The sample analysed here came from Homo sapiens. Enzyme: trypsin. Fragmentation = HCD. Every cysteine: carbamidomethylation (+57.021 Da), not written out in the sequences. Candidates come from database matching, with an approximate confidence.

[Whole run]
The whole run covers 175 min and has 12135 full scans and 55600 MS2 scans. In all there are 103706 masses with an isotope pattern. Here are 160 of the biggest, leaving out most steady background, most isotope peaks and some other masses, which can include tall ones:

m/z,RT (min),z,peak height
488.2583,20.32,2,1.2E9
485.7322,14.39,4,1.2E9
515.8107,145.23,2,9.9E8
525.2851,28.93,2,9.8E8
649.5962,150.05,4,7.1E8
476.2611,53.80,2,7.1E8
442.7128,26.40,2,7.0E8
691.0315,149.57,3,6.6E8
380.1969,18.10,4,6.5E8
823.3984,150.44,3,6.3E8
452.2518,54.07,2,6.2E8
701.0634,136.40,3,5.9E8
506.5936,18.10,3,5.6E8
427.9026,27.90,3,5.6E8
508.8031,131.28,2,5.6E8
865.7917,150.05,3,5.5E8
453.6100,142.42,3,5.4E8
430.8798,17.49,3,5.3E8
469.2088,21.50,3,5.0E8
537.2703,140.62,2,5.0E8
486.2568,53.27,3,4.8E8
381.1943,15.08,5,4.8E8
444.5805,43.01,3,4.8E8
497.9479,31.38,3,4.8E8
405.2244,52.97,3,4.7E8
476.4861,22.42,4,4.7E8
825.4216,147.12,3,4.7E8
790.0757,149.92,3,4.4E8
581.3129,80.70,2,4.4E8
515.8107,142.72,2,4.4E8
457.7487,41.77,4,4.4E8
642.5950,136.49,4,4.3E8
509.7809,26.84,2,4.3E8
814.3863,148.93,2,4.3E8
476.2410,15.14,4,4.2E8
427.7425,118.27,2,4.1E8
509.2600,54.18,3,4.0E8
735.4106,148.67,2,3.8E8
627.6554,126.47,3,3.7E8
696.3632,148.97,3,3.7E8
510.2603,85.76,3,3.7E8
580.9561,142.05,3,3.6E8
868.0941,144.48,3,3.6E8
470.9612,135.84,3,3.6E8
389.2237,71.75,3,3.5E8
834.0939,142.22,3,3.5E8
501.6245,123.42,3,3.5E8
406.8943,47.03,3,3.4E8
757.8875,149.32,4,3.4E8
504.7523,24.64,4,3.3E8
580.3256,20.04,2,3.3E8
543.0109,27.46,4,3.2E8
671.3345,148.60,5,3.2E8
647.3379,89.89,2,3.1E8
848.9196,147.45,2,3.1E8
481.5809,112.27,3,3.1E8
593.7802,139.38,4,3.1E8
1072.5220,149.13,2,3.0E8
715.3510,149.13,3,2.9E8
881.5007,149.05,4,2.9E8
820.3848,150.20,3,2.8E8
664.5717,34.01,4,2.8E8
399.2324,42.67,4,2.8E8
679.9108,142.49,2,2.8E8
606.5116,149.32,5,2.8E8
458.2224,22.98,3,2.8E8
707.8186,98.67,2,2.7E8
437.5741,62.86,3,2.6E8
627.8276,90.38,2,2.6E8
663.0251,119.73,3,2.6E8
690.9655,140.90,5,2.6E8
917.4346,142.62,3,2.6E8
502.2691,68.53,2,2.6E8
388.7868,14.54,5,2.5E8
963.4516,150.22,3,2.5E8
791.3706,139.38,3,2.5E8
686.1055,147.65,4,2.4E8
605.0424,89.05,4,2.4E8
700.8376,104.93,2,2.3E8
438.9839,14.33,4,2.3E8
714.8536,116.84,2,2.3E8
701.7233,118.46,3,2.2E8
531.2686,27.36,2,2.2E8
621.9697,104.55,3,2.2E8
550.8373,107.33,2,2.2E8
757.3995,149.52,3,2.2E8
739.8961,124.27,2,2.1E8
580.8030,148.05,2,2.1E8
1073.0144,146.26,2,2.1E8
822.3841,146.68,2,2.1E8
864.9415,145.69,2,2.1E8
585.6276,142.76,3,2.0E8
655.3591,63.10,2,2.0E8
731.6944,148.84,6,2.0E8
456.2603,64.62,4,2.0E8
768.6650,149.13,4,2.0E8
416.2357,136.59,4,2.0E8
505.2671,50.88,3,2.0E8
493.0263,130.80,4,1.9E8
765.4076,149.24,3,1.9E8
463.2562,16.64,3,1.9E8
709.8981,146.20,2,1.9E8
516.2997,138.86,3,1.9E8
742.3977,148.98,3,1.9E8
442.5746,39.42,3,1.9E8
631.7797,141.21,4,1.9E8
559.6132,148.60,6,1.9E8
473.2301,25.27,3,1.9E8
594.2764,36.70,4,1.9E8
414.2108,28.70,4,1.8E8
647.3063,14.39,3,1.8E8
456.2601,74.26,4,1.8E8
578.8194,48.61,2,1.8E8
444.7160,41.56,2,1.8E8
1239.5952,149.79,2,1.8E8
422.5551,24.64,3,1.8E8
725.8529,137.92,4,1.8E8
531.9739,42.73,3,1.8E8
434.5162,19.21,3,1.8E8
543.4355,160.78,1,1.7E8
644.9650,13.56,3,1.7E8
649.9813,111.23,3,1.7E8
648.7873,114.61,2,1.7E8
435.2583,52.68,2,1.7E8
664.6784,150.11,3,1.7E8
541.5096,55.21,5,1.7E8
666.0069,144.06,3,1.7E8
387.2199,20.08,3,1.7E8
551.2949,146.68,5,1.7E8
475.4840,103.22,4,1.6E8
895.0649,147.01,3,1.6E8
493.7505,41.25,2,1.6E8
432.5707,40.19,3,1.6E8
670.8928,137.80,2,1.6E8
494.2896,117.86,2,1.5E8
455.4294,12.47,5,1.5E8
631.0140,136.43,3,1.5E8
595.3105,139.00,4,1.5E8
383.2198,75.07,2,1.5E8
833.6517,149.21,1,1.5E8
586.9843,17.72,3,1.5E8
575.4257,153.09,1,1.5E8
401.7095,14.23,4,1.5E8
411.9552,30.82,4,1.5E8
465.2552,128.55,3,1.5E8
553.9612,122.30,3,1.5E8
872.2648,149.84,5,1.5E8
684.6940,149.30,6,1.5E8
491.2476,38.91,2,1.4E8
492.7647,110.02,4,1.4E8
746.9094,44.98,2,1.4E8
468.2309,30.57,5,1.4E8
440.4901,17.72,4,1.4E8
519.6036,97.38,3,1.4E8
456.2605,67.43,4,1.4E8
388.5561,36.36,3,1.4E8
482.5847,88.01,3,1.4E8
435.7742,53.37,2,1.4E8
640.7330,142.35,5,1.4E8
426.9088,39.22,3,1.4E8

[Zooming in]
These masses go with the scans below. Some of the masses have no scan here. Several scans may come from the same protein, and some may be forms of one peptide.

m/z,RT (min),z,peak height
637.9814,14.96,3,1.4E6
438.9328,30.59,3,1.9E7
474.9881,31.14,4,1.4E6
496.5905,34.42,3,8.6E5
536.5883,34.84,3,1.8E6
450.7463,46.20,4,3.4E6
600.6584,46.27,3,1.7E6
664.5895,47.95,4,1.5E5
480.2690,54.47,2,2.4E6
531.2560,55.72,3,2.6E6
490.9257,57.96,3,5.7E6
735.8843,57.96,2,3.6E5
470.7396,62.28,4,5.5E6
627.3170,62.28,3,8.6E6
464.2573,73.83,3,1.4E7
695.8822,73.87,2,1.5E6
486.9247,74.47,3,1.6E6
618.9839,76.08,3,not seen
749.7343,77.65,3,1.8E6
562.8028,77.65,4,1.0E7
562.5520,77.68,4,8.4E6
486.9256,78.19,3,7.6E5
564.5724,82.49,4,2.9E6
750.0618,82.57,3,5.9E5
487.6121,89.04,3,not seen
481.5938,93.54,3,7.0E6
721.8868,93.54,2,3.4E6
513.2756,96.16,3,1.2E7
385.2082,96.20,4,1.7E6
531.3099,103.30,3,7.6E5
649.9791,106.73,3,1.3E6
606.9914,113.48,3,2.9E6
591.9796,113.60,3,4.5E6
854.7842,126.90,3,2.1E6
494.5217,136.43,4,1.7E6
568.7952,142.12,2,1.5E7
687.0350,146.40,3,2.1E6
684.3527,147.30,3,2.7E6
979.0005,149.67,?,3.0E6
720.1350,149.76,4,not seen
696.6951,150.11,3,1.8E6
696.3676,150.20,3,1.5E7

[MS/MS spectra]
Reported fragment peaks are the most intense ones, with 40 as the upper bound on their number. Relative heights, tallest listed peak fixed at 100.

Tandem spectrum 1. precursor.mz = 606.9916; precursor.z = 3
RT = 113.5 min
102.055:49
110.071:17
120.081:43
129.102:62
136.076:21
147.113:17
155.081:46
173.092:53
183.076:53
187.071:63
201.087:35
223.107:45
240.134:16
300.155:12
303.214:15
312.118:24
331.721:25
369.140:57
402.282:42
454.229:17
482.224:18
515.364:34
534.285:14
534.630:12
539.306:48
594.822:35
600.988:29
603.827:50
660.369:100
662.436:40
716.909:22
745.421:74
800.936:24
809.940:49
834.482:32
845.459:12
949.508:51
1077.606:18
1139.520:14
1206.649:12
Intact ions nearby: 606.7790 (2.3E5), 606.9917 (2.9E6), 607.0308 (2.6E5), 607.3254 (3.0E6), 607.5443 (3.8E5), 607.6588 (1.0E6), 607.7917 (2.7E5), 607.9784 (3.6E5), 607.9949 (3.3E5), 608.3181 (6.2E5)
Top candidate: EAEGLLEKDGDFLVRK
Reliability: 99%
What each peak is:
a1: 102.055
imm. F: 120.081
y1-H2O: 129.102
y1: 147.113
a2: 173.092
b2-H2O: 183.076
internal EG: 187.071
b2: 201.087
internal EGL: 300.155
y2: 303.214
b3-H2O: 312.118
y5^2: 331.721
b4-H2O: 369.140
y3: 402.282
b5-H2O: 482.224
y4: 515.364
y9^2: 539.306
y10-H2O^2: 594.822
precursor-H2O^3: 600.988
y10^2: 603.827
y11^2: 660.369
y5: 662.436
y12^2: 716.909
y13^2: 745.421
y14-H2O^2: 800.936
y14^2: 809.940
y7: 834.482
y15^2: 845.459
y8: 949.508
y9: 1077.606
b11-H2O: 1139.520
y10: 1206.649

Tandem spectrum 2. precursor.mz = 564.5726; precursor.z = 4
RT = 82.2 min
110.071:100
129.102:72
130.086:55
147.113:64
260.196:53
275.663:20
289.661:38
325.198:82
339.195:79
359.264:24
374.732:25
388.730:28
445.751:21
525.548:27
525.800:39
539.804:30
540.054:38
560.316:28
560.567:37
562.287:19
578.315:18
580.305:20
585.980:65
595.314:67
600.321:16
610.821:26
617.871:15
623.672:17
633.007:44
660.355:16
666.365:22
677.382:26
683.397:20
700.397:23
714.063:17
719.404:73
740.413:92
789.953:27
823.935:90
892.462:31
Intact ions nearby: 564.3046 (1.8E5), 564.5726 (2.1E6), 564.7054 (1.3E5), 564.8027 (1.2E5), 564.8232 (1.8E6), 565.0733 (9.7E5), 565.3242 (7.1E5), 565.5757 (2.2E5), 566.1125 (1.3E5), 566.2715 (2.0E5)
Top candidate: VGHRQVVNMIRQGGNHLVLK
Reliability: 99%
What each peak is:
imm. H: 110.071
a2: 129.102
y1-NH3: 130.086
y1: 147.113
y2: 260.196
b5^2: 289.661
b6^2: 339.195
y3: 359.264
b7^2: 388.730
b8^2: 445.751
y18^4: 525.548
y18^4 13C: 525.800
y19^4: 539.804
y19^4 13C: 540.054
precursor-NH3^4: 560.316
precursor-NH3^4 13C: 560.567
b5: 578.315
b16^3: 595.314
y11^2: 617.871
b17^3: 633.007
b6-NH3: 660.355
b6: 677.382
y12^2: 683.397
y18^3: 700.397
y19^3: 719.404
y13^2: 740.413
y14^2: 789.953
b15^2: 823.935
b16^2: 892.462

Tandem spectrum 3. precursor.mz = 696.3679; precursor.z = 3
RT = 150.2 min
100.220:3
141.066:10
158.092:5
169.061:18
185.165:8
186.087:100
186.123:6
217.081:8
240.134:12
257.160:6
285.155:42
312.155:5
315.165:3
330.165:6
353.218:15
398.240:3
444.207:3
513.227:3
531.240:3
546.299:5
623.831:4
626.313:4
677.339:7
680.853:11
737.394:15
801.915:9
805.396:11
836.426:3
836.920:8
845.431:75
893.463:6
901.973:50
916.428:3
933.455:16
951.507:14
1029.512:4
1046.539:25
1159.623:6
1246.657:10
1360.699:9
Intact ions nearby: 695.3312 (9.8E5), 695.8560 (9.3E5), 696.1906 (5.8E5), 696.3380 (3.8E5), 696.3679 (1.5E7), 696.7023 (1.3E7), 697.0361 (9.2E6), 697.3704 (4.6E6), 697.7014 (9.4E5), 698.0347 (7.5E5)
Top candidate: ANVISELNSILQQMNREK
Reliability: 99%
What each peak is:
a2: 158.092
b2-NH3: 169.061
b2: 186.087
internal SE: 217.081
a3: 257.160
b3: 285.155
internal LNS: 315.165
y5-H2O^2: 330.165
b4: 398.240
internal SELN: 444.207
y4: 546.299
y10^2: 623.831
y5: 677.339
y11^2: 680.853
y12^2: 737.394
y13^2: 801.915
y6: 805.396
y14-H2O^2: 836.426
y14-NH3^2: 836.920
y14^2: 845.431
y15-NH3^2: 893.463
y15^2: 901.973
y7-NH3: 916.428
y7: 933.455
y16^2: 951.507
y8-NH3: 1029.512
y8: 1046.539
y9: 1159.623
y10: 1246.657
y11: 1360.699

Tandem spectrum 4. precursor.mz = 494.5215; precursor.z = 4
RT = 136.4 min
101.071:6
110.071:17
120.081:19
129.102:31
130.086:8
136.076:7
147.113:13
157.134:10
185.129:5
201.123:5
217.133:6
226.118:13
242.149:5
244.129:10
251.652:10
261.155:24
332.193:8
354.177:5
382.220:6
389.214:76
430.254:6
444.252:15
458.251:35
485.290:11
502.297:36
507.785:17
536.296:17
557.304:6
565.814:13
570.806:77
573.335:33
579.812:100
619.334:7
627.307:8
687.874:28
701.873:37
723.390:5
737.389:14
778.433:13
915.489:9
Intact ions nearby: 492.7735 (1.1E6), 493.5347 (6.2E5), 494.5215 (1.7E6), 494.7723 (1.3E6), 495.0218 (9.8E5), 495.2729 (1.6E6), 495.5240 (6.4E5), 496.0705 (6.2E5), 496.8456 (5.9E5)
Top candidate: RPQPLWHVGSPFALGANK
Reliability: 99%
What each peak is:
imm. Q: 101.071
imm. H: 110.071
imm. F: 120.081
y1-H2O: 129.102
y1-NH3: 130.086
y1: 147.113
internal AL-CO: 157.134
internal AL: 185.129
internal PQ: 226.118
internal ALG: 242.149
y2-NH3: 244.129
y5^2: 251.652
y2: 261.155
y3: 332.193
b3: 382.220
y4: 389.214
b7^2: 458.251
y5: 502.297
b8^2: 507.785
b9^2: 536.296
internal PFALGA: 557.304
b10-H2O^2: 570.806
y6: 573.335
b10^2: 579.812
b11-H2O^2: 619.334
b12^2: 701.873
b13^2: 737.389
b6: 778.433
b7: 915.489

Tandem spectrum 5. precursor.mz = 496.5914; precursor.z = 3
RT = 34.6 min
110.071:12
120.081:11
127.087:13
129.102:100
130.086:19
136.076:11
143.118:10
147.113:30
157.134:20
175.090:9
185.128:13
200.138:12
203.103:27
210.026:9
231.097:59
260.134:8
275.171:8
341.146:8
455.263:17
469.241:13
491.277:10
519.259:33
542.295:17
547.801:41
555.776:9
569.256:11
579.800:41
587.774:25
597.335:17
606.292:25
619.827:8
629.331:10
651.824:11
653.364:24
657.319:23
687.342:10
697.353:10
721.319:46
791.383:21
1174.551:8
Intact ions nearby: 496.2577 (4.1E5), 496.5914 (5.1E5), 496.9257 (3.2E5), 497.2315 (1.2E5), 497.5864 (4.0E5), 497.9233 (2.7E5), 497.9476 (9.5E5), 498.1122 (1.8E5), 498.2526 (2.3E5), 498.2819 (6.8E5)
Top candidate: LAKPGEGLDSPM(+15.99)GAK picked at isotope +1
Reliability: 70%
Also possible: LAKPGEGLDSP(+15.99)MGAK picked at isotope +1 - 25%
The site of the modification is ambiguous.
What each peak is (top candidate):
y1-H2O: 129.102
y1-NH3: 130.086
y1: 147.113
a2: 157.134
b2: 185.128
y2-H2O: 200.138
y5^2: 260.134
y3: 275.171
internal PGEG: 341.146
y5-CH4SO: 455.263
y5: 519.259
y6-CH4SO: 542.295
y12-CH4SO^2: 555.776
internal PGEGLD: 569.256
y12^2: 587.774
y6: 606.292
y13-CH4SO^2: 619.827
y13^2: 651.824
b7: 653.364
y7-CH4SO: 657.319
y14^2: 687.342
y7: 721.319
y12: 1174.551

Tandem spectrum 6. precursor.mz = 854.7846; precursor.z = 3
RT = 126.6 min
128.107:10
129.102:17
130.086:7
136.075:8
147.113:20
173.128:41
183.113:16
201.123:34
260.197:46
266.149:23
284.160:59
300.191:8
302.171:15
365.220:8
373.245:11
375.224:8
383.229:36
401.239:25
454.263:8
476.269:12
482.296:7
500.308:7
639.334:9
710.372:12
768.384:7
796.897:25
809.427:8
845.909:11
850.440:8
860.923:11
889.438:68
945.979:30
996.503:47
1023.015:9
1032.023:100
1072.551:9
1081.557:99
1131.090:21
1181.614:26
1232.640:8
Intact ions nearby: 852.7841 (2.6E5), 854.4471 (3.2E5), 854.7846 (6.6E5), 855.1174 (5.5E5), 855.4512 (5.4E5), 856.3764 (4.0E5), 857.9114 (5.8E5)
Top candidate: VTTVVATLGQGPERSQEVAYTDIK
Reliability: 99%
What each peak is:
y1-H2O: 129.102
y1-NH3: 130.086
imm. Y: 136.075
y1: 147.113
a2: 173.128
b2-H2O: 183.113
b2: 201.123
y2: 260.197
b3-H2O: 284.160
internal TVV: 300.191
b3: 302.171
a4: 373.245
y3: 375.224
b4-H2O: 383.229
b4: 401.239
y4: 476.269
b5-H2O: 482.296
b5: 500.308
y5: 639.334
y6: 710.372
y13^2: 768.384
y14^2: 796.897
y15^2: 860.923
y16^2: 889.438
y17^2: 945.979
y18^2: 996.503
y19-H2O^2: 1023.015
y19^2: 1032.023
y20-H2O^2: 1072.551
y20^2: 1081.557
y21^2: 1131.090
y22^2: 1181.614

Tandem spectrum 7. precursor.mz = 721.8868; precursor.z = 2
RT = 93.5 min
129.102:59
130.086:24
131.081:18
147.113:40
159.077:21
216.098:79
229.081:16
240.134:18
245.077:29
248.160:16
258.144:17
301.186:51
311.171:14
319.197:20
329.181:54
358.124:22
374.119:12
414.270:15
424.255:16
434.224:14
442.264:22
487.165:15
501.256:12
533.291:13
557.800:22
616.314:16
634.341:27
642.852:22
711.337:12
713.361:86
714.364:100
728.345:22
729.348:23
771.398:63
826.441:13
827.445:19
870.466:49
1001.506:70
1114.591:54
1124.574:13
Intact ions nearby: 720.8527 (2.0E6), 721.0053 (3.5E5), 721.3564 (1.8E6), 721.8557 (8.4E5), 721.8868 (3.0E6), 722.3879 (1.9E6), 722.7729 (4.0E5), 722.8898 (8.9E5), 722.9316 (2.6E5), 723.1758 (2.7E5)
Top candidate: SAGLLMVHTVDATK
Reliability: 99%
What each peak is:
y1-H2O: 129.102
y1-NH3: 130.086
a2: 131.081
y1: 147.113
b2: 159.077
b3: 216.098
y2: 248.160
y3-H2O: 301.186
b4-H2O: 311.171
y3: 319.197
b4: 329.181
a5: 414.270
b5-H2O: 424.255
y4: 434.224
b5: 442.264
y9^2: 501.256
y5: 533.291
y10^2: 557.800
y6: 634.341
y12^2: 642.852
y7: 771.398
y8: 870.466
y9: 1001.506
y10: 1114.591
b11: 1124.574

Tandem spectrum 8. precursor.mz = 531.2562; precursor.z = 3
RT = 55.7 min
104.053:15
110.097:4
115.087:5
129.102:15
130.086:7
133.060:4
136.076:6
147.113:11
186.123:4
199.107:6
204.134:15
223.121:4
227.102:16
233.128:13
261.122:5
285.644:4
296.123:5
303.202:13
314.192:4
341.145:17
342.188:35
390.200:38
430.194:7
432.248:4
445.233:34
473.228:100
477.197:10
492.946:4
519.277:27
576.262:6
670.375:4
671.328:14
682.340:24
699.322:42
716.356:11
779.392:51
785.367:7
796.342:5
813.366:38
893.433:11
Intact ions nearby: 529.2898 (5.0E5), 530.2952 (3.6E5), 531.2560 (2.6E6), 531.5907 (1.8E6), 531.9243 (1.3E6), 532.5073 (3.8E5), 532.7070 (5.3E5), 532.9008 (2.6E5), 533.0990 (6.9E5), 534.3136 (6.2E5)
Top candidate: RGQMPENPYSEVGK
Reliability: 99%
What each peak is:
imm. M: 104.053
y1-H2O: 129.102
y1-NH3: 130.086
imm. Y: 136.076
y1: 147.113
y2-H2O: 186.123
internal PE-CO: 199.107
y2: 204.134
internal PE: 227.102
internal PY-CO: 233.128
internal PY: 261.122
b5^2: 285.644
y3: 303.202
a3: 314.192
internal PEN: 341.145
b3: 342.188
y7^2: 390.200
y4: 432.248
a4: 445.233
b4: 473.228
internal PYSE: 477.197
y5: 519.277
internal PYSEV: 576.262
a6: 671.328
y6: 682.340
b6: 699.322
y7: 779.392
a7: 785.367
b7-NH3: 796.342
b7: 813.366
y8: 893.433

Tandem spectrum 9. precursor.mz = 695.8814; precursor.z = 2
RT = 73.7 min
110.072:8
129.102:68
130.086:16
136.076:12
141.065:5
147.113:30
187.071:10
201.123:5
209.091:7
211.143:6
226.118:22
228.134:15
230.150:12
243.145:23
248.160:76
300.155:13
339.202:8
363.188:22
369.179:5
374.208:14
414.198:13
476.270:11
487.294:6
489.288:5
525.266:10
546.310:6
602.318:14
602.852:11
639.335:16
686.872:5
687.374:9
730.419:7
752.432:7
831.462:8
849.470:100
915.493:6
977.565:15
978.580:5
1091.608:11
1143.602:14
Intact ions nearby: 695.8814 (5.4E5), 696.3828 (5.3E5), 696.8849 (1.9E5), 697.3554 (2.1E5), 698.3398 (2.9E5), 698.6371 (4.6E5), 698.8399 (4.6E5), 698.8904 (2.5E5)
Top candidate: ADLNKPLYIDTK
Reliability: 99%
What each peak is:
y1-H2O: 129.102
y1-NH3: 130.086
imm. Y: 136.076
y1: 147.113
b2: 187.071
internal PL: 211.143
internal LN: 228.134
y2-H2O: 230.150
internal NK: 243.145
y2: 248.160
b3: 300.155
y3: 363.188
internal PLY: 374.208
b4: 414.198
y4: 476.270
internal PLYI: 487.294
y8^2: 489.288
b5-NH3: 525.266
y9^2: 546.310
internal PLYID: 602.318
y10^2: 602.852
precursor-H2O^2: 686.872
precursor-NH3^2: 687.374
b7: 752.432
y7-H2O: 831.462
y7: 849.470
b8: 915.493
y8: 977.565
y9: 1091.608
b10: 1143.602

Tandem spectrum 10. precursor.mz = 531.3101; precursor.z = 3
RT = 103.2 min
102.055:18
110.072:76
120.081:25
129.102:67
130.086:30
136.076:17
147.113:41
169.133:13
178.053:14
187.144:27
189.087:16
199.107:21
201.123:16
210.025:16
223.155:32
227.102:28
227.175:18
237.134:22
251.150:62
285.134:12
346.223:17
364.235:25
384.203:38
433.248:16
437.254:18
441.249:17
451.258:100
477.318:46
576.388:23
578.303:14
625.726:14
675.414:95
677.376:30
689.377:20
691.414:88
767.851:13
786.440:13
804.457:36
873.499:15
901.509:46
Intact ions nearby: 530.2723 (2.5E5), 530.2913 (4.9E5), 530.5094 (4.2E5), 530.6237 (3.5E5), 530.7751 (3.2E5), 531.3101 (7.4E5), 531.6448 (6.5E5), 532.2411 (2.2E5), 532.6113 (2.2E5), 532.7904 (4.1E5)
Top candidate: HLLLVDPEGTIRTK
Reliability: 99%
What each peak is:
imm. E: 102.055
imm. H: 110.072
y1-H2O: 129.102
y1-NH3: 130.086
y1: 147.113
internal PE-CO: 199.107
a2: 223.155
internal PE: 227.102
internal LL: 227.175
b2: 251.150
b3-H2O: 346.223
b3: 364.235
y8^2: 451.258
b4: 477.318
b5: 576.388
y6: 675.414
b6: 691.414
y7-H2O: 786.440
y7: 804.457
y8: 901.509

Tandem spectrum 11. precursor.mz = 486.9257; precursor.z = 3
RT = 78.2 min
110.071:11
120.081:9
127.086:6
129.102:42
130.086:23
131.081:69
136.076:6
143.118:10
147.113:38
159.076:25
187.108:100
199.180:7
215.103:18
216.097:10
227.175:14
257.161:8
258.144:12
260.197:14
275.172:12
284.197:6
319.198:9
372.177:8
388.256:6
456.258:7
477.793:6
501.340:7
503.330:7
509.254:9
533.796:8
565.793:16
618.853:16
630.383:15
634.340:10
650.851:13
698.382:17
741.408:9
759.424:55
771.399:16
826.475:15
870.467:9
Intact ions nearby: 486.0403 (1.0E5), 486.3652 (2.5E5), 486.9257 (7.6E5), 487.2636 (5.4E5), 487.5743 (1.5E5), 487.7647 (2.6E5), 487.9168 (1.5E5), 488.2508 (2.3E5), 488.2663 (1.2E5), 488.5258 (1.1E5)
Relative to scan 7, this peptide measures about 16.00 Da heavier. Shared peaks include scan 7's b2, b3, y1, y3, y6, y7 and y8. Moved by the same mass, divided by the ion's charge: that scan's y9^2 to 509.254, y10^2 to 565.793, y12^2 to 650.851.
Top candidate: SAGLLM(+15.99)VHTVDATK
Reliability: 99%
What each peak is:
imm. H: 110.071
y1-H2O: 129.102
y1-NH3: 130.086
a2: 131.081
y1: 147.113
b2: 159.076
b3: 216.097
y5-H2O^2: 258.144
internal GLL: 284.197
y3: 319.198
y9^2: 509.254
y10-CH4SO^2: 533.796
y10^2: 565.793
y12-CH4SO^2: 618.853
y6: 634.340
y12^2: 650.851
y7: 771.399
y8: 870.467

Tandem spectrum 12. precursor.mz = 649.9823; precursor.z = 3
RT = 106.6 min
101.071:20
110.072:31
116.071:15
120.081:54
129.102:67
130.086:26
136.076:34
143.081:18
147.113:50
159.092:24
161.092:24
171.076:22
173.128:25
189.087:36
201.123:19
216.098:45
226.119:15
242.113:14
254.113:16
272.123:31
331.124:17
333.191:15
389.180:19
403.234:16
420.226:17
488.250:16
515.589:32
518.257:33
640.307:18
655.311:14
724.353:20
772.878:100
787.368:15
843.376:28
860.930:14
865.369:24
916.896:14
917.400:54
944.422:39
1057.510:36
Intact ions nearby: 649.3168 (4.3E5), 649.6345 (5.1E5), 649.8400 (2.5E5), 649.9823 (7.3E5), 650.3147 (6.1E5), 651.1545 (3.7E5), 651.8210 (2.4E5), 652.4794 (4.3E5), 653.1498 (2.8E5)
Top candidate: STTNPGSFVLTGMHN(+0.98)GQAK
Reliability: 90%
What each peak is:
imm. Q: 101.071
imm. H: 110.072
imm. F: 120.081
y1-H2O: 129.102
y1-NH3: 130.086
y1: 147.113
a2: 161.092
b2-H2O: 171.076
b2: 189.087
y2-NH3: 201.123
internal TN: 216.098
internal PGS: 242.113
b3-H2O: 272.123
internal PGSF: 389.180
y4: 403.234
internal PGSFV: 488.250
y5: 518.257
y6: 655.311
y14^2: 724.353
y15^2: 772.878
y8: 843.376
y9: 944.422
y10: 1057.510

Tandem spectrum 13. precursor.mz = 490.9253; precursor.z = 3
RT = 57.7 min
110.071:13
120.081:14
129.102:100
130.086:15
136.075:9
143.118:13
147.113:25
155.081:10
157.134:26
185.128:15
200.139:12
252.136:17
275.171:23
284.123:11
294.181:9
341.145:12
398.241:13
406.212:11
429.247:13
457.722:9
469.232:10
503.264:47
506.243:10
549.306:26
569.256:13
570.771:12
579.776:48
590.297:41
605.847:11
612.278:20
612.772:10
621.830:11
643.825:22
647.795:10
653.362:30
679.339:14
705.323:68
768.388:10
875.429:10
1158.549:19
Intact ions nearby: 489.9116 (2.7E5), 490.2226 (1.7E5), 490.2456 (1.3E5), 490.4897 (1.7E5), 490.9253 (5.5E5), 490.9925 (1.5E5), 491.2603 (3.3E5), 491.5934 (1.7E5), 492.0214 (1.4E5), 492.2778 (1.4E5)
Top candidate: LAKPGEGLDSPMGAK
Reliability: 99%
What each peak is:
y1-H2O: 129.102
y1-NH3: 130.086
y1: 147.113
internal PG: 155.081
a2: 157.134
b2: 185.128
y2-H2O: 200.139
y5^2: 252.136
y3: 275.171
internal PGE: 284.123
internal PGEG: 341.145
y4: 406.212
y5: 503.264
internal PGEGLD: 569.256
y12-H2O^2: 570.771
y12^2: 579.776
y6: 590.297
y13^2: 643.825
b7: 653.362
y14^2: 679.339
y7: 705.323
y9: 875.429
y12: 1158.549

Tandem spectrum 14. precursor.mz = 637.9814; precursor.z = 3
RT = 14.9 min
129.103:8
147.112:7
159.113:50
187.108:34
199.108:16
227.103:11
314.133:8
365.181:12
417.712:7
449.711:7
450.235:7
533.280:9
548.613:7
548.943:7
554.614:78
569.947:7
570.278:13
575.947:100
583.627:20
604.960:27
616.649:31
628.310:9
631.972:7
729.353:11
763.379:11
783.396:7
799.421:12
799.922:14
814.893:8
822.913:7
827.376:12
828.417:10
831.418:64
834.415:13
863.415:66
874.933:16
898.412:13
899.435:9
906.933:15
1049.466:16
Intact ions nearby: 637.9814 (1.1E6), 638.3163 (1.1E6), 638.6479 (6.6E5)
Top candidate: VSPATRSDTVATM(+15.99)M(+15.99)REK
Reliability: 90%
What each peak is:
y1-H2O: 129.103
y1: 147.112
a2: 159.113
b2: 187.108
y7-CH4SO^2: 417.712
y7^2: 449.711
y15^3: 575.947
y16^3: 604.960
precursor-CH4SO^3: 616.649
internal PATRSD: 628.310
precursor-H2O^3: 631.972
y6-CH4SO: 763.379
y14^2: 814.893
y6: 827.376
y15-CH4SO^2: 831.418
y7-CH4SO: 834.415
y15^2: 863.415
y16-CH4SO^2: 874.933
y7: 898.412
y16^2: 906.933

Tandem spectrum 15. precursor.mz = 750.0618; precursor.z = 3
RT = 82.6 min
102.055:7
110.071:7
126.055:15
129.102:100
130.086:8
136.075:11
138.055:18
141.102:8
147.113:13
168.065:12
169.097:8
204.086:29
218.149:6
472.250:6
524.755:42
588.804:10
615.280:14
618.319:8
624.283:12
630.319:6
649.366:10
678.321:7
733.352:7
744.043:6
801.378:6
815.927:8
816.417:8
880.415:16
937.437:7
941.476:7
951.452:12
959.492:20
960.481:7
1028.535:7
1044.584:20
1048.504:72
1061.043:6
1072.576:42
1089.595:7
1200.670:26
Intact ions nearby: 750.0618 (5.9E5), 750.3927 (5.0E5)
Top candidate: SPTPRVYGTIKPAFN(+0.98)QNSAAK
Reliability: 90%
What each peak is:
y1-H2O: 129.102
y1-NH3: 130.086
imm. Y: 136.075
internal PA-CO: 141.102
y1: 147.113
internal PA: 169.097
y2: 218.149
y5-H2O: 472.250
y10^2: 524.755
y11^2: 588.804
y6: 618.319
b12^2: 649.366
y7: 733.352
b15^2: 815.927
y8: 880.415
b9-H2O: 941.476
y9: 951.452
b9: 959.492
a10: 1044.584
y10: 1048.504
b10: 1072.576
b11: 1200.670

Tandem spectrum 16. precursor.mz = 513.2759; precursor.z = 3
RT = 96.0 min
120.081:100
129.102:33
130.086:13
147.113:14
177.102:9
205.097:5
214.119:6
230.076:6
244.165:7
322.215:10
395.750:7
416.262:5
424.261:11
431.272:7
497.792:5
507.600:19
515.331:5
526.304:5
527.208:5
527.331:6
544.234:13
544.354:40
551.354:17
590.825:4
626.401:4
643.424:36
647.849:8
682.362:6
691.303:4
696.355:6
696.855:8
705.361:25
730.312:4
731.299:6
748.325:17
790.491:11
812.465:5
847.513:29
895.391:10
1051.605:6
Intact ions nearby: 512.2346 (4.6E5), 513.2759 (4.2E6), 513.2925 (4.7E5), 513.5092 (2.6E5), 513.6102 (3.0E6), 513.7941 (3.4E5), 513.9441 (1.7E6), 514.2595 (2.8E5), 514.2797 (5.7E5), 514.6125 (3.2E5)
Top candidate: KDNEGFGFVLRGAK
Reliability: 99%
What each peak is:
imm. F: 120.081
y1-H2O: 129.102
y1-NH3: 130.086
y1: 147.113
internal GF-CO: 177.102
internal GF: 205.097
internal DN: 230.076
y6^2: 322.215
y7^2: 395.750
y8^2: 424.261
y4: 431.272
y9^2: 497.792
precursor-NH3^3: 507.600
y10^2: 526.304
b5-NH3: 527.208
y5-NH3: 527.331
b5: 544.234
y5: 544.354
y11^2: 590.825
y6-NH3: 626.401
y6: 643.424
y12^2: 647.849
b6: 691.303
b13^2: 696.355
b13^2 13C: 696.855
y13^2: 705.361
b7-H2O: 730.312
b7-NH3: 731.299
b7: 748.325
y7: 790.491
y8: 847.513
b8: 895.391
y10: 1051.605

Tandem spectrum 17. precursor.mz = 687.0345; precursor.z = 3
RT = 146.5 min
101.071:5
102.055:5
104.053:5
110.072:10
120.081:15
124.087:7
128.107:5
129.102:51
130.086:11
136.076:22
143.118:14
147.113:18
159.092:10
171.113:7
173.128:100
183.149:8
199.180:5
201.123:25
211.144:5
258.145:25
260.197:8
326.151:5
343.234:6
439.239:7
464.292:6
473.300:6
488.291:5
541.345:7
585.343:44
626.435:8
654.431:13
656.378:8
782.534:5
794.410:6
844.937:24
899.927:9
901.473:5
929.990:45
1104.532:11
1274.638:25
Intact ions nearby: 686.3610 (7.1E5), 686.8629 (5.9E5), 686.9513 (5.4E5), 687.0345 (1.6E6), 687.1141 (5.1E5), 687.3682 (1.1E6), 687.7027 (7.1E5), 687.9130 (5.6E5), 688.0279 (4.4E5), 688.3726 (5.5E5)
Top candidate: LSGITEEERQFLAPPMLK
Reliability: 99%
What each peak is:
imm. Q: 101.071
imm. E: 102.055
imm. M: 104.053
imm. F: 120.081
y1-H2O: 129.102
y1-NH3: 130.086
internal GI-CO: 143.118
y1: 147.113
internal GI: 171.113
a2: 173.128
b2: 201.123
b3: 258.145
y2: 260.197
internal PPM: 326.151
internal PPML: 439.239
y4: 488.291
y5: 585.343
y6: 656.378
y13^2: 794.410
y14^2: 844.937
y15^2: 901.473
y16^2: 929.990

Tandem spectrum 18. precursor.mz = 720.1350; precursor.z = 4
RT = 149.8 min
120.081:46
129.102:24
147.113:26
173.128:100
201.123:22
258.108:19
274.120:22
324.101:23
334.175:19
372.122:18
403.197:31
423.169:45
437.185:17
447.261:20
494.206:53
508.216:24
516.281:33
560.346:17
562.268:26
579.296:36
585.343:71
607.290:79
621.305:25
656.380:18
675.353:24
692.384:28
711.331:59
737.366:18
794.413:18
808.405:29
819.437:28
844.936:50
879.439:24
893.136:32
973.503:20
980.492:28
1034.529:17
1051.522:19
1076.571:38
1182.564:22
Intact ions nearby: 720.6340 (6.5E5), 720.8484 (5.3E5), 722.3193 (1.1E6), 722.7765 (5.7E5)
Relative to scan 17, the neutral mass is about 818.43 Da heavier. The peaks in common include scan 17's y1, y5, y6, y13^2 and y14^2. Moved by the same mass: scan 17's b3 to 1076.571 (b10 here).
Top candidate: SIDSRIFLSGITEEERQFLAPPMLK
Reliability: 90%
What each peak is:
imm. F: 120.081
y1-H2O: 129.102
y1: 147.113
a2: 173.128
b2: 201.123
y5: 585.343
y6: 656.380
y13^2: 794.413
b7: 819.437
y14^2: 844.936
y23^3: 893.136
y17^2: 973.503
b10: 1076.571

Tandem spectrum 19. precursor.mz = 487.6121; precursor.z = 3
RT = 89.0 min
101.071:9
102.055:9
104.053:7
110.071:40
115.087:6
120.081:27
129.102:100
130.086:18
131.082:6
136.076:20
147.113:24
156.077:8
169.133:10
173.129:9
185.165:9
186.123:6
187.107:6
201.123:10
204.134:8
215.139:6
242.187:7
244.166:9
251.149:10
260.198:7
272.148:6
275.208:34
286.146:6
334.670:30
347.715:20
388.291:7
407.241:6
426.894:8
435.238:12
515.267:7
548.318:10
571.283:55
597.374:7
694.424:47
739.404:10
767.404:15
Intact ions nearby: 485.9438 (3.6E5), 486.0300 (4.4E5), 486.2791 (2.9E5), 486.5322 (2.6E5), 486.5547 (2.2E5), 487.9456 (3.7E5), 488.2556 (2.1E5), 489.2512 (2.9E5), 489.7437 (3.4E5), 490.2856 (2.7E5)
Top candidate: DVREAPVPSLHLK
Reliability: 99%
What each peak is:
imm. E: 102.055
imm. H: 110.071
y1-H2O: 129.102
y1-NH3: 130.086
y1: 147.113
internal SL-CO: 173.129
a2: 187.107
internal SL: 201.123
y2-H2O: 242.187
internal LH: 251.149
y2: 260.198
b5^2: 286.146
b6^2: 334.670
y6^2: 347.715
internal PSLH: 435.238
internal PSLHL: 548.318
b5: 571.283
y5: 597.374
y6: 694.424
a7: 739.404
b7: 767.404

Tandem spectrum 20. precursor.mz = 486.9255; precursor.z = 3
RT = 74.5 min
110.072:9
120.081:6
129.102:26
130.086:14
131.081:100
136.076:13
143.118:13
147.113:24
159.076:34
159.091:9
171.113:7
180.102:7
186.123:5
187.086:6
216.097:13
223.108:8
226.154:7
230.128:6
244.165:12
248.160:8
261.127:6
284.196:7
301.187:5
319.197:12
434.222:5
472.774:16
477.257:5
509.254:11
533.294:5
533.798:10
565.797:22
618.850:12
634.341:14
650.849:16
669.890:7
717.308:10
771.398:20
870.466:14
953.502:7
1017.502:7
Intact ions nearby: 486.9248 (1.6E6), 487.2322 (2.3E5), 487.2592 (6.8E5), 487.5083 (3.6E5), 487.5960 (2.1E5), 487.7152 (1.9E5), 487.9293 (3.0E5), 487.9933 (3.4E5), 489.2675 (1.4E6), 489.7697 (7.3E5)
The same precursor as scan 11, but 4 min earlier. The peaks in common include scan 11's y1, y3, y6, y7, y8, y9^2, y10^2 and y12^2.
Top candidate: SAGLLM(+15.99)VHTVDATK
Reliability: 99%
What each peak is:
imm. H: 110.072
y1-H2O: 129.102
y1-NH3: 130.086
a2: 131.081
internal GL-CO: 143.118
y1: 147.113
b2: 159.076
internal GL: 171.113
b3: 216.097
y2: 248.160
internal LM(+15.99): 261.127
internal GLL: 284.196
y3-H2O: 301.187
y3: 319.197
y4: 434.222
y9-CH4SO^2: 477.257
y9^2: 509.254
y5: 533.294
y10-CH4SO^2: 533.798
y10^2: 565.797
y12-CH4SO^2: 618.850
y6: 634.341
y12^2: 650.849
y7: 771.398
y8: 870.466
y9-CH4SO: 953.502
y9: 1017.502

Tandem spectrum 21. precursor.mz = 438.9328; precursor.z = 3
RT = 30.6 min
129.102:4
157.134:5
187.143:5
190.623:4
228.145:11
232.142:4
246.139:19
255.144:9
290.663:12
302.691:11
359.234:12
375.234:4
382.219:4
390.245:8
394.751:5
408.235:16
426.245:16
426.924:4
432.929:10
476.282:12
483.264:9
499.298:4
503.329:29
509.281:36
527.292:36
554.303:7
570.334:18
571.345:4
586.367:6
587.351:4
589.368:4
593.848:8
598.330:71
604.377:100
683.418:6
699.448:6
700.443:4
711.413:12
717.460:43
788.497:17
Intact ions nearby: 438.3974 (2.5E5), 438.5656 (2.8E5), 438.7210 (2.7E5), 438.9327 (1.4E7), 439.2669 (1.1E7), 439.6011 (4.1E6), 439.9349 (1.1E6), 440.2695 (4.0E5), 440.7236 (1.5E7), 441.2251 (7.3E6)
Top candidate: RAPTTALTLRSK
Reliability: 99%
What each peak is:
y1-H2O: 129.102
b2: 228.145
b5-H2O^2: 255.144
b6-H2O^2: 290.663
y5^2: 302.691
y6^2: 359.234
y3: 390.245
y7^2: 394.751
b4-H2O: 408.235
b4: 426.245
precursor-H2O^3: 432.929
a5: 499.298
y4: 503.329
b5-H2O: 509.281
b5: 527.292
a6: 570.334
y5-H2O: 586.367
y5-NH3: 587.351
b6: 598.330
y5: 604.377
a7: 683.418
y6-H2O: 699.448
b7: 711.413
y6: 717.460
y7: 788.497

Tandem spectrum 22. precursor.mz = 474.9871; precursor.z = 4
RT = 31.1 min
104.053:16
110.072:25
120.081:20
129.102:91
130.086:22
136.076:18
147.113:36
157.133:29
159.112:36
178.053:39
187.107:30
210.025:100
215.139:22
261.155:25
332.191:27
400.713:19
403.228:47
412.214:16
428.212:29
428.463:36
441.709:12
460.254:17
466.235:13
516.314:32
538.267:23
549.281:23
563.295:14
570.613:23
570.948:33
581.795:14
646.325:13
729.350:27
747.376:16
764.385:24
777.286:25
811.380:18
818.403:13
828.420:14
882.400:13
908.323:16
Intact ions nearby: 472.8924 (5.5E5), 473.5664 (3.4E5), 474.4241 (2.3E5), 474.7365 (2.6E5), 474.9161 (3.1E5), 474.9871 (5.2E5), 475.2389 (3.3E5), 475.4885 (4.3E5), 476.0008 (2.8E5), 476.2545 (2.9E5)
Top candidate: VSPATRSDTVATM(+15.99)MREK picked at isotope +1
Reliability: 70%
Also possible: VSPATRSDTVATMM(+15.99)REK picked at isotope +1 - 10%; something unlisted - 20%
The site of the modification is ambiguous.
What each peak is (top candidate):
imm. M: 104.053
y1-H2O: 129.102
y1-NH3: 130.086
y1: 147.113
a2: 159.112
b2: 187.107
y15^4: 428.212
y15^4 13C: 428.463
y7^2: 441.709
y14^3: 538.267
y4: 563.295
y15^3: 570.613
y15^3 13C: 570.948
y6-CH4SO: 747.376
y6: 811.380
y7: 882.400

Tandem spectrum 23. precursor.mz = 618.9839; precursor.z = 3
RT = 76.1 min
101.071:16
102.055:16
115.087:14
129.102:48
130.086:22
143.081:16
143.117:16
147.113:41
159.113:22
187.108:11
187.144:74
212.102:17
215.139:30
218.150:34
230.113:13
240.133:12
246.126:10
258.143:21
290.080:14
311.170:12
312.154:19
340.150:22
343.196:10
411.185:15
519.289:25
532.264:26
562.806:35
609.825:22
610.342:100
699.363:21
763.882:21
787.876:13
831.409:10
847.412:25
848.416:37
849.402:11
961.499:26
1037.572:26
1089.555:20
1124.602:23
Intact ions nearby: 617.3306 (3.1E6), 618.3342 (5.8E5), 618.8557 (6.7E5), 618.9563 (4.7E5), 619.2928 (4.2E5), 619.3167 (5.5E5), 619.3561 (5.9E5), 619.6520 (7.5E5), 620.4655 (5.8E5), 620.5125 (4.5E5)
Top candidate: AASVECISPVSPRAPDAK
Reliability: 90%
What each peak is:
imm. E: 102.055
a2: 115.087
y1-H2O: 129.102
y1-NH3: 130.086
b2: 143.081
y1: 147.113
internal SV-CO: 159.113
internal SV: 187.108
b3-H2O: 212.102
y2: 218.150
b3: 230.113
internal ASV-H2O: 240.133
internal ASV: 258.143
internal EC: 290.080
b4-H2O: 311.170
y10^2: 519.289
y11^2: 562.806
y12-H2O^2: 610.342
y13^2: 699.363
y14^2: 763.882
y16-NH3^2: 848.416
y10: 1037.572
y11: 1124.602

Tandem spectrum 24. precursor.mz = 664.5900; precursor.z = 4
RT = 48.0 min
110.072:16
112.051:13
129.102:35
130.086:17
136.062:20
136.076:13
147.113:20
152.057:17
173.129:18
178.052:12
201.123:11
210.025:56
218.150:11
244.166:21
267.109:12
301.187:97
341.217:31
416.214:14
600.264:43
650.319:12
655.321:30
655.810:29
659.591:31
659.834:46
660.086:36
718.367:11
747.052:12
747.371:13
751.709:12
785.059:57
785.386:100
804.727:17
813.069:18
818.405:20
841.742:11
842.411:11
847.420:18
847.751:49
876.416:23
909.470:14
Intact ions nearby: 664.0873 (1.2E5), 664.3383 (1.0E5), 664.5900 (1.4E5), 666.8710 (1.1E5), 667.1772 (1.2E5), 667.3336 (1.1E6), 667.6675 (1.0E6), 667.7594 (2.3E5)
Top candidate: not identified

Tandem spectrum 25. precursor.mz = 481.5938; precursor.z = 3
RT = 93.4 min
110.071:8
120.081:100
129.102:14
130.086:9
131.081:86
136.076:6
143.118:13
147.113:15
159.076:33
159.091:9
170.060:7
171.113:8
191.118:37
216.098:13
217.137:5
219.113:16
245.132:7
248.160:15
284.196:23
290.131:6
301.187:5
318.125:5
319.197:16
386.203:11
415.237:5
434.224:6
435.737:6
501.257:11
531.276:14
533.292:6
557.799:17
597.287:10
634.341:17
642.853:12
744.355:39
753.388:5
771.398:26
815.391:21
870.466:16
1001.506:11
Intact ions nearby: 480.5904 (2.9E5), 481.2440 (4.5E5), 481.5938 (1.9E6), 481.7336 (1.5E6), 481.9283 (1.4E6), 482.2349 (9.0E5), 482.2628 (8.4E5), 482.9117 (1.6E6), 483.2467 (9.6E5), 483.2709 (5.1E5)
Same neutral mass as scan 7, in a different charge state and at about the same time. Recurring here: scan 7's y5, y6, y7, y8, y9, y9^2, y10^2 and y12^2.
Top candidate: SAGLLMVHTVDATK
Reliability: 99%
What each peak is:
imm. H: 110.071
y1-H2O: 129.102
y1-NH3: 130.086
a2: 131.081
internal GL-CO: 143.118
y1: 147.113
b2: 159.076
internal GL: 171.113
b3: 216.098
internal LM-CO: 217.137
internal LM: 245.132
y2: 248.160
internal GLL: 284.196
y3-H2O: 301.187
y3: 319.197
y7^2: 386.203
internal GLLM: 415.237
y4: 434.224
y8^2: 435.737
y9^2: 501.257
y5: 533.292
y10^2: 557.799
y6: 634.341
y12^2: 642.853
y7-H2O: 753.388
y7: 771.398
y8: 870.466
y9: 1001.506

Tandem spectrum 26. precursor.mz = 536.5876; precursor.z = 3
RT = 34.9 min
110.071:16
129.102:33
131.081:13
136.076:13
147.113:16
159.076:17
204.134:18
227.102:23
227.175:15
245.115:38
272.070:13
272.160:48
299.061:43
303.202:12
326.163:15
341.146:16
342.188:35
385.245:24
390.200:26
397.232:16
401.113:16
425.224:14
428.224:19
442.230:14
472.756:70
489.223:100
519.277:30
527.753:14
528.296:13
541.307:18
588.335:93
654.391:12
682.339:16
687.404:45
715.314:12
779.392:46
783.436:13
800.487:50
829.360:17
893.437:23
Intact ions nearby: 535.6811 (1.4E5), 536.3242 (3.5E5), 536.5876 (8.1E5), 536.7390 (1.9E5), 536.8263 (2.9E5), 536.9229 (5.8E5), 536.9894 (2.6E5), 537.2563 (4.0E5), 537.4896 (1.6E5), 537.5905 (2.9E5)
Against scan 8, this peptide measures about 15.99 Da heavier. The peaks in common include scan 8's y1, y2, y3, y5, y6, y7, y7^2 and y8. Moved by the same mass: that scan's b4 to 489.223, b6 to 715.314, b7 to 829.360.
Top candidate: RGQM(+15.99)PENPYSEVGK
Reliability: 99%
What each peak is:
y1-H2O: 129.102
imm. Y: 136.076
y1: 147.113
y2: 204.134
b4^2: 245.115
y3: 303.202
internal PEN: 341.146
b3: 342.188
y7^2: 390.200
b4-CH4SO: 425.224
b4: 489.223
y5: 519.277
y6: 682.339
b6: 715.314
y7: 779.392
b7: 829.360
y8: 893.437
Probably mixed in: SAILVPSEKK (2+, m/z 536.32): b2 159.076, b3 272.160, b4 385.245, y5 588.335, y6 687.404, y7 800.487

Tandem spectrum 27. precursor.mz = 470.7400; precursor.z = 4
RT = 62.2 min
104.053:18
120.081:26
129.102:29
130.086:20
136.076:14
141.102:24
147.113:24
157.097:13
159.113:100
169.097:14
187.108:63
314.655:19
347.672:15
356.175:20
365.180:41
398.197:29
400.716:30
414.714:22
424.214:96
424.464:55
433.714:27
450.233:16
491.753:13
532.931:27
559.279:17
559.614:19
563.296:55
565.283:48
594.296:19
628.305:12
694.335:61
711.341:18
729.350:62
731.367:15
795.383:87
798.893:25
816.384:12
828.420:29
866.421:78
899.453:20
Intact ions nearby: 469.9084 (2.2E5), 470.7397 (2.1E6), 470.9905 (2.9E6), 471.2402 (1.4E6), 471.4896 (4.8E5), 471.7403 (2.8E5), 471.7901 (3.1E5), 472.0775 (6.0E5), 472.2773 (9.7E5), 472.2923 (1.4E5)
Compared with scan 14, the neutral mass is about 31.99 Da lighter. Recurring here: that scan's b2 and y1. Shifted by that mass, divided by the ion's charge: that scan's y6 to 795.383, y7 to 866.421, y7^2 to 433.714, y14^2 to 798.893, y15^3 to 565.283.
Top candidate: VSPATRSDTVATMMREK
Reliability: 99%
What each peak is:
imm. M: 104.053
y1-H2O: 129.102
y1-NH3: 130.086
y1: 147.113
a2: 159.113
b2-H2O: 169.097
b2: 187.108
y5^2: 347.672
y6^2: 398.197
y15^4: 424.214
y15^4 13C: 424.464
y7^2: 433.714
y14^3: 532.931
y4: 563.296
y15^3: 565.283
y16^3: 594.296
internal PATRSD: 628.305
y5: 694.335
y6: 795.383
y14^2: 798.893
y7: 866.421

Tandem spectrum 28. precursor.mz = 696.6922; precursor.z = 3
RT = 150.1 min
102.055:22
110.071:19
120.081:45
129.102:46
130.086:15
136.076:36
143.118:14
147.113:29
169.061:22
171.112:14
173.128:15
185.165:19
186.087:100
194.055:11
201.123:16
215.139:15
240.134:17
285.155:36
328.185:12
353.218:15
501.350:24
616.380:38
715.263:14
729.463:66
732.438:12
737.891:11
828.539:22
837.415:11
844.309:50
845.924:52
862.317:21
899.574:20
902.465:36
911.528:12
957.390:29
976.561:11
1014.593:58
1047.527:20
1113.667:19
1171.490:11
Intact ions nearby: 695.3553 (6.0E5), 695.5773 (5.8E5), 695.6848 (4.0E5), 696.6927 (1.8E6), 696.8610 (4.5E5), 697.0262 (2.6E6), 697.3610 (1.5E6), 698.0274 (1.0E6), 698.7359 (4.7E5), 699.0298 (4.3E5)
Top candidate: ANVISELNSILQQMN(+0.98)REK
Reliability: 35%
Also possible: ANVISELNSILQ(+0.98)QMNREK - 25%; ANVISELNSILQQ(+0.98)MNREK - 20%; something unlisted - 20%
The site of the modification is ambiguous.
What each peak is (top candidate):
imm. E: 102.055
y1-H2O: 129.102
y1-NH3: 130.086
y1: 147.113
b2-NH3: 169.061
b2: 186.087
b3: 285.155
y12^2: 737.891
y14-NH3^2: 837.415
y14^2: 845.924
y15^2: 902.465
y8: 1047.527

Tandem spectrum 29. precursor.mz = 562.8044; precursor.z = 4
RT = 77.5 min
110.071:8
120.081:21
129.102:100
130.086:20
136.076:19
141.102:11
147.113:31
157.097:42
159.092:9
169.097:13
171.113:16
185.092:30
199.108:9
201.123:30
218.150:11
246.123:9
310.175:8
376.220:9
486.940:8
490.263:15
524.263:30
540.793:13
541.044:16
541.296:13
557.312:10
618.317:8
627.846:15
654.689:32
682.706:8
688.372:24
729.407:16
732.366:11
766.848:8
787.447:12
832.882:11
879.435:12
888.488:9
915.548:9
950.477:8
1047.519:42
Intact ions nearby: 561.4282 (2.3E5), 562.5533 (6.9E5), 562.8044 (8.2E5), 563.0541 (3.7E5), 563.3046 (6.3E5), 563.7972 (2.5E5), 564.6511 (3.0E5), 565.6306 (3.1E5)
Top candidate: SPTPRVYGTIKPAFNQNSAAK picked at isotope +1
Reliability: 99%
What each peak is:
imm. F: 120.081
y1-H2O: 129.102
y1-NH3: 130.086
imm. Y: 136.076
internal PA-CO: 141.102
y1: 147.113
a2: 157.097
internal PA: 169.097
internal PT-CO: 171.113
b2: 185.092
internal PT: 199.108
y2-NH3: 201.123
y2: 218.150
y4: 376.220
y5: 490.263
y10^2: 524.263
y20^4: 540.793
y20^4 13C: 541.044
y20^4 13C2: 541.296
y6: 618.317
y18^3: 654.689
y19^3: 688.372
y7: 732.366
y8: 879.435
y9: 950.477
y10: 1047.519

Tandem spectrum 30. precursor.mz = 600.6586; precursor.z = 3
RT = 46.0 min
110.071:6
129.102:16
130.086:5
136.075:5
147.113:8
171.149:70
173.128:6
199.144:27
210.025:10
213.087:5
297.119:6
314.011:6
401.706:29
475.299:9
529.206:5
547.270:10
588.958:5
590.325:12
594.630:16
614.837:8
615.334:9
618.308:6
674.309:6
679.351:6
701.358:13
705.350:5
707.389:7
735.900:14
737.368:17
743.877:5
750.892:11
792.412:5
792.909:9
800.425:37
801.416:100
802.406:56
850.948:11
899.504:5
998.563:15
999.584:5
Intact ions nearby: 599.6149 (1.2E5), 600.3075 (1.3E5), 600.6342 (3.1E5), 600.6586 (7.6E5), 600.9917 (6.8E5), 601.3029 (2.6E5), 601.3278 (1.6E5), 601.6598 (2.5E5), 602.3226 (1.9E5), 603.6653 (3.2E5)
Top candidate: VVTVTRNLDPDDTARK
Reliability: 99%
What each peak is:
y1-H2O: 129.102
y1-NH3: 130.086
y1: 147.113
a2: 171.149
b2: 199.144
internal DP: 213.087
y7^2: 401.706
y4: 475.299
y5: 590.325
y12^2: 701.358
y6: 705.350
y13^2: 750.892
y14-H2O^2: 792.412
y14-NH3^2: 792.909
y14^2: 801.416
y7: 802.406
y15^2: 850.948
b9: 998.563

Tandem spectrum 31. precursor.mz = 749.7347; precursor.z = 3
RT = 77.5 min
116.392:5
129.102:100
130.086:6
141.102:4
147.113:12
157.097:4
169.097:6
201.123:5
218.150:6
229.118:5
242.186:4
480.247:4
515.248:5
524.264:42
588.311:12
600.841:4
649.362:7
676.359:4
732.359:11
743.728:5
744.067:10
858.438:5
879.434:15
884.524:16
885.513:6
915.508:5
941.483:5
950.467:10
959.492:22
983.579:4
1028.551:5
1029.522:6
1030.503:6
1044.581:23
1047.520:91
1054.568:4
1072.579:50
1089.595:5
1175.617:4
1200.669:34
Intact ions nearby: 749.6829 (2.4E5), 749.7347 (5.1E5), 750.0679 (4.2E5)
Against scan 15, the neutral mass is about 0.98 Da lighter. The peaks in common include that scan's b9, b10, b11, b12^2, y1 and y2. Shifted by that mass, divided by the ion's charge: scan 15's y7 to 732.359, y8 to 879.434, y9 to 950.467, y10 to 1047.520, y10^2 to 524.264.
Top candidate: SPTPRVYGTIKPAFNQNSAAK
Reliability: 90%
What each peak is:
y1-H2O: 129.102
y1-NH3: 130.086
internal PA-CO: 141.102
y1: 147.113
a2: 157.097
internal PA: 169.097
y2-NH3: 201.123
y2: 218.150
internal IK: 242.186
b9^2: 480.247
y10^2: 524.264
y11^2: 588.311
b11^2: 600.841
b12^2: 649.362
y7: 732.359
precursor-H2O^3: 743.728
precursor-H2O^3 13C: 744.067
b8: 858.438
y8: 879.434
b9-H2O: 941.483
y9: 950.467
b9: 959.492
y10-NH3: 1030.503
a10: 1044.581
y10: 1047.520
b10-H2O: 1054.568
b10: 1072.579
y11: 1175.617
b11: 1200.669

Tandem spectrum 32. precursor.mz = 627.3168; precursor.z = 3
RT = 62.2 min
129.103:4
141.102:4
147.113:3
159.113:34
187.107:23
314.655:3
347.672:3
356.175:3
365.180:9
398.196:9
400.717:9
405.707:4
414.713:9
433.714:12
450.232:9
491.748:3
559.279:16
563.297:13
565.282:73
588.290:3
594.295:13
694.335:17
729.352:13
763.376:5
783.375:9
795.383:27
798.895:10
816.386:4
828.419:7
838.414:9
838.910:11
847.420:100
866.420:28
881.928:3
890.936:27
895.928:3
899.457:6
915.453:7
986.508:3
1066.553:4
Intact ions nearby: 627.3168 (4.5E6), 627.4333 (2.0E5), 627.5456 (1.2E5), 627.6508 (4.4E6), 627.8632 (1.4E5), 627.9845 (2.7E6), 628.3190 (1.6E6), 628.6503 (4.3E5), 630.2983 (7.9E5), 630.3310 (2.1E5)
The same neutral mass as scan 27, at another charge and at about the same time. The peaks in common include that scan's y5^2, y6, y6^2, y7, y7^2, y14^2, y15^3 and y16^3.
Top candidate: VSPATRSDTVATMMREK
Reliability: 99%
What each peak is:
y1-H2O: 129.103
y1: 147.113
a2: 159.113
b2: 187.107
y5^2: 347.672
y6^2: 398.196
y7^2: 433.714
y4: 563.297
y15^3: 565.282
y16^3: 594.295
y5: 694.335
y13^2: 763.376
y6: 795.383
y14^2: 798.895
y15-H2O^2: 838.414
y15-NH3^2: 838.910
y15^2: 847.420
y7: 866.420
y16-H2O^2: 881.928
y16^2: 890.936
b9: 915.453

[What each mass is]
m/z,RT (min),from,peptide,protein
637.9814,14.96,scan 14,VSPATRSDTVATM(+15.99)M(+15.99)REK,SHANK2
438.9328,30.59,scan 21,RAPTTALTLRSK,SHANK2
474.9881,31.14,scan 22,VSPATRSDTVATM(+15.99)MREK picked at isotope +1 (uncertain),"SHANK2, if the peptide is right"
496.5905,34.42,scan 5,LAKPGEGLDSPM(+15.99)GAK picked at isotope +1 (site uncertain),SHANK2
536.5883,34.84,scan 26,RGQM(+15.99)PENPYSEVGK,SHANK2
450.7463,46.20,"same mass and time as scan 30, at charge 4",VVTVTRNLDPDDTARK,SHANK2
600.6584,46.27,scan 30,VVTVTRNLDPDDTARK,SHANK2
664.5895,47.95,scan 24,no label,-
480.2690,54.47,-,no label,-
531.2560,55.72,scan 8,RGQMPENPYSEVGK,SHANK2
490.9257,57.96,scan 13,LAKPGEGLDSPMGAK,SHANK2
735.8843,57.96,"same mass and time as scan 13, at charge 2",LAKPGEGLDSPMGAK,SHANK2
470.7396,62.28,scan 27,VSPATRSDTVATMMREK,SHANK2
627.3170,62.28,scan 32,VSPATRSDTVATMMREK,SHANK2
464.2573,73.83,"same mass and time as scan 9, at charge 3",ADLNKPLYIDTK,SHANK2
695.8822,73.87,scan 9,ADLNKPLYIDTK,SHANK2
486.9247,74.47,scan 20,SAGLLM(+15.99)VHTVDATK,SHANK2
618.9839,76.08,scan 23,AASVECISPVSPRAPDAK,SHC3
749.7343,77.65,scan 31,SPTPRVYGTIKPAFNQNSAAK,SHANK2
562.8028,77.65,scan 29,SPTPRVYGTIKPAFNQNSAAK picked at isotope +1,SHANK2
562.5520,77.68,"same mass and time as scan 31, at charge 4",SPTPRVYGTIKPAFNQNSAAK,SHANK2
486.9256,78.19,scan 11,SAGLLM(+15.99)VHTVDATK,SHANK2
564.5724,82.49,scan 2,VGHRQVVNMIRQGGNHLVLK,SHANK2
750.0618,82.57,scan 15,SPTPRVYGTIKPAFN(+0.98)QNSAAK,SHANK2
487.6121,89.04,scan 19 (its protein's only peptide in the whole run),DVREAPVPSLHLK,ADISSP (rests on one peptide)
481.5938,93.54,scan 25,SAGLLMVHTVDATK,SHANK2
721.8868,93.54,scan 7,SAGLLMVHTVDATK,SHANK2
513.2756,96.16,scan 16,KDNEGFGFVLRGAK,SHANK2
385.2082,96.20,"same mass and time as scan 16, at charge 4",KDNEGFGFVLRGAK,SHANK2
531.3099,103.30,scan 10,HLLLVDPEGTIRTK,SHC3
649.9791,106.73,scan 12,STTNPGSFVLTGMHN(+0.98)GQAK,SHC3
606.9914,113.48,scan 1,EAEGLLEKDGDFLVRK,SHC3
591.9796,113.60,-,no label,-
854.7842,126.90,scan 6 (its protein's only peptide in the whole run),VTTVVATLGQGPERSQEVAYTDIK,GSK3A (rests on one peptide)
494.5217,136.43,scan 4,RPQPLWHVGSPFALGANK,SHANK2
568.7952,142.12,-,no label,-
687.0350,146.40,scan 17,LSGITEEERQFLAPPMLK,SHANK2
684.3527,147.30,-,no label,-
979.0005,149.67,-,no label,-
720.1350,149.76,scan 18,SIDSRIFLSGITEEERQFLAPPMLK,SHANK2
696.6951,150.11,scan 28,ANVISELNSILQQMN(+0.98)REK (only a guess),"SHANK2, if the peptide is right"
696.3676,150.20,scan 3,ANVISELNSILQQMNREK,SHANK2

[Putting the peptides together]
- Scans 1, 10, 12 and 23: 4 peptides of SHC-transforming protein 3 (SHC3, Q92529). These scans cover residues 472-489 and 508-556 of its 594 residues.
- Scans 2, 3, 4, 5, 7, 8, 9, 11, 13, 14, 15, 16, 17, 18, 20, 21, 25, 26, 27, 29, 30, 31 and 32: 14 peptides of SH3 and multiple ankyrin repeat domains protein 2 (SHANK2, Q9UPX8). These scans cover residues 490-507, 632-645, 696-731, 739-750, 849-873, 911-948, 981-994, 1241-1252, 1310-1323 and 1621-1653 of its 1849 residues. Scans 22 and 28 may belong here too.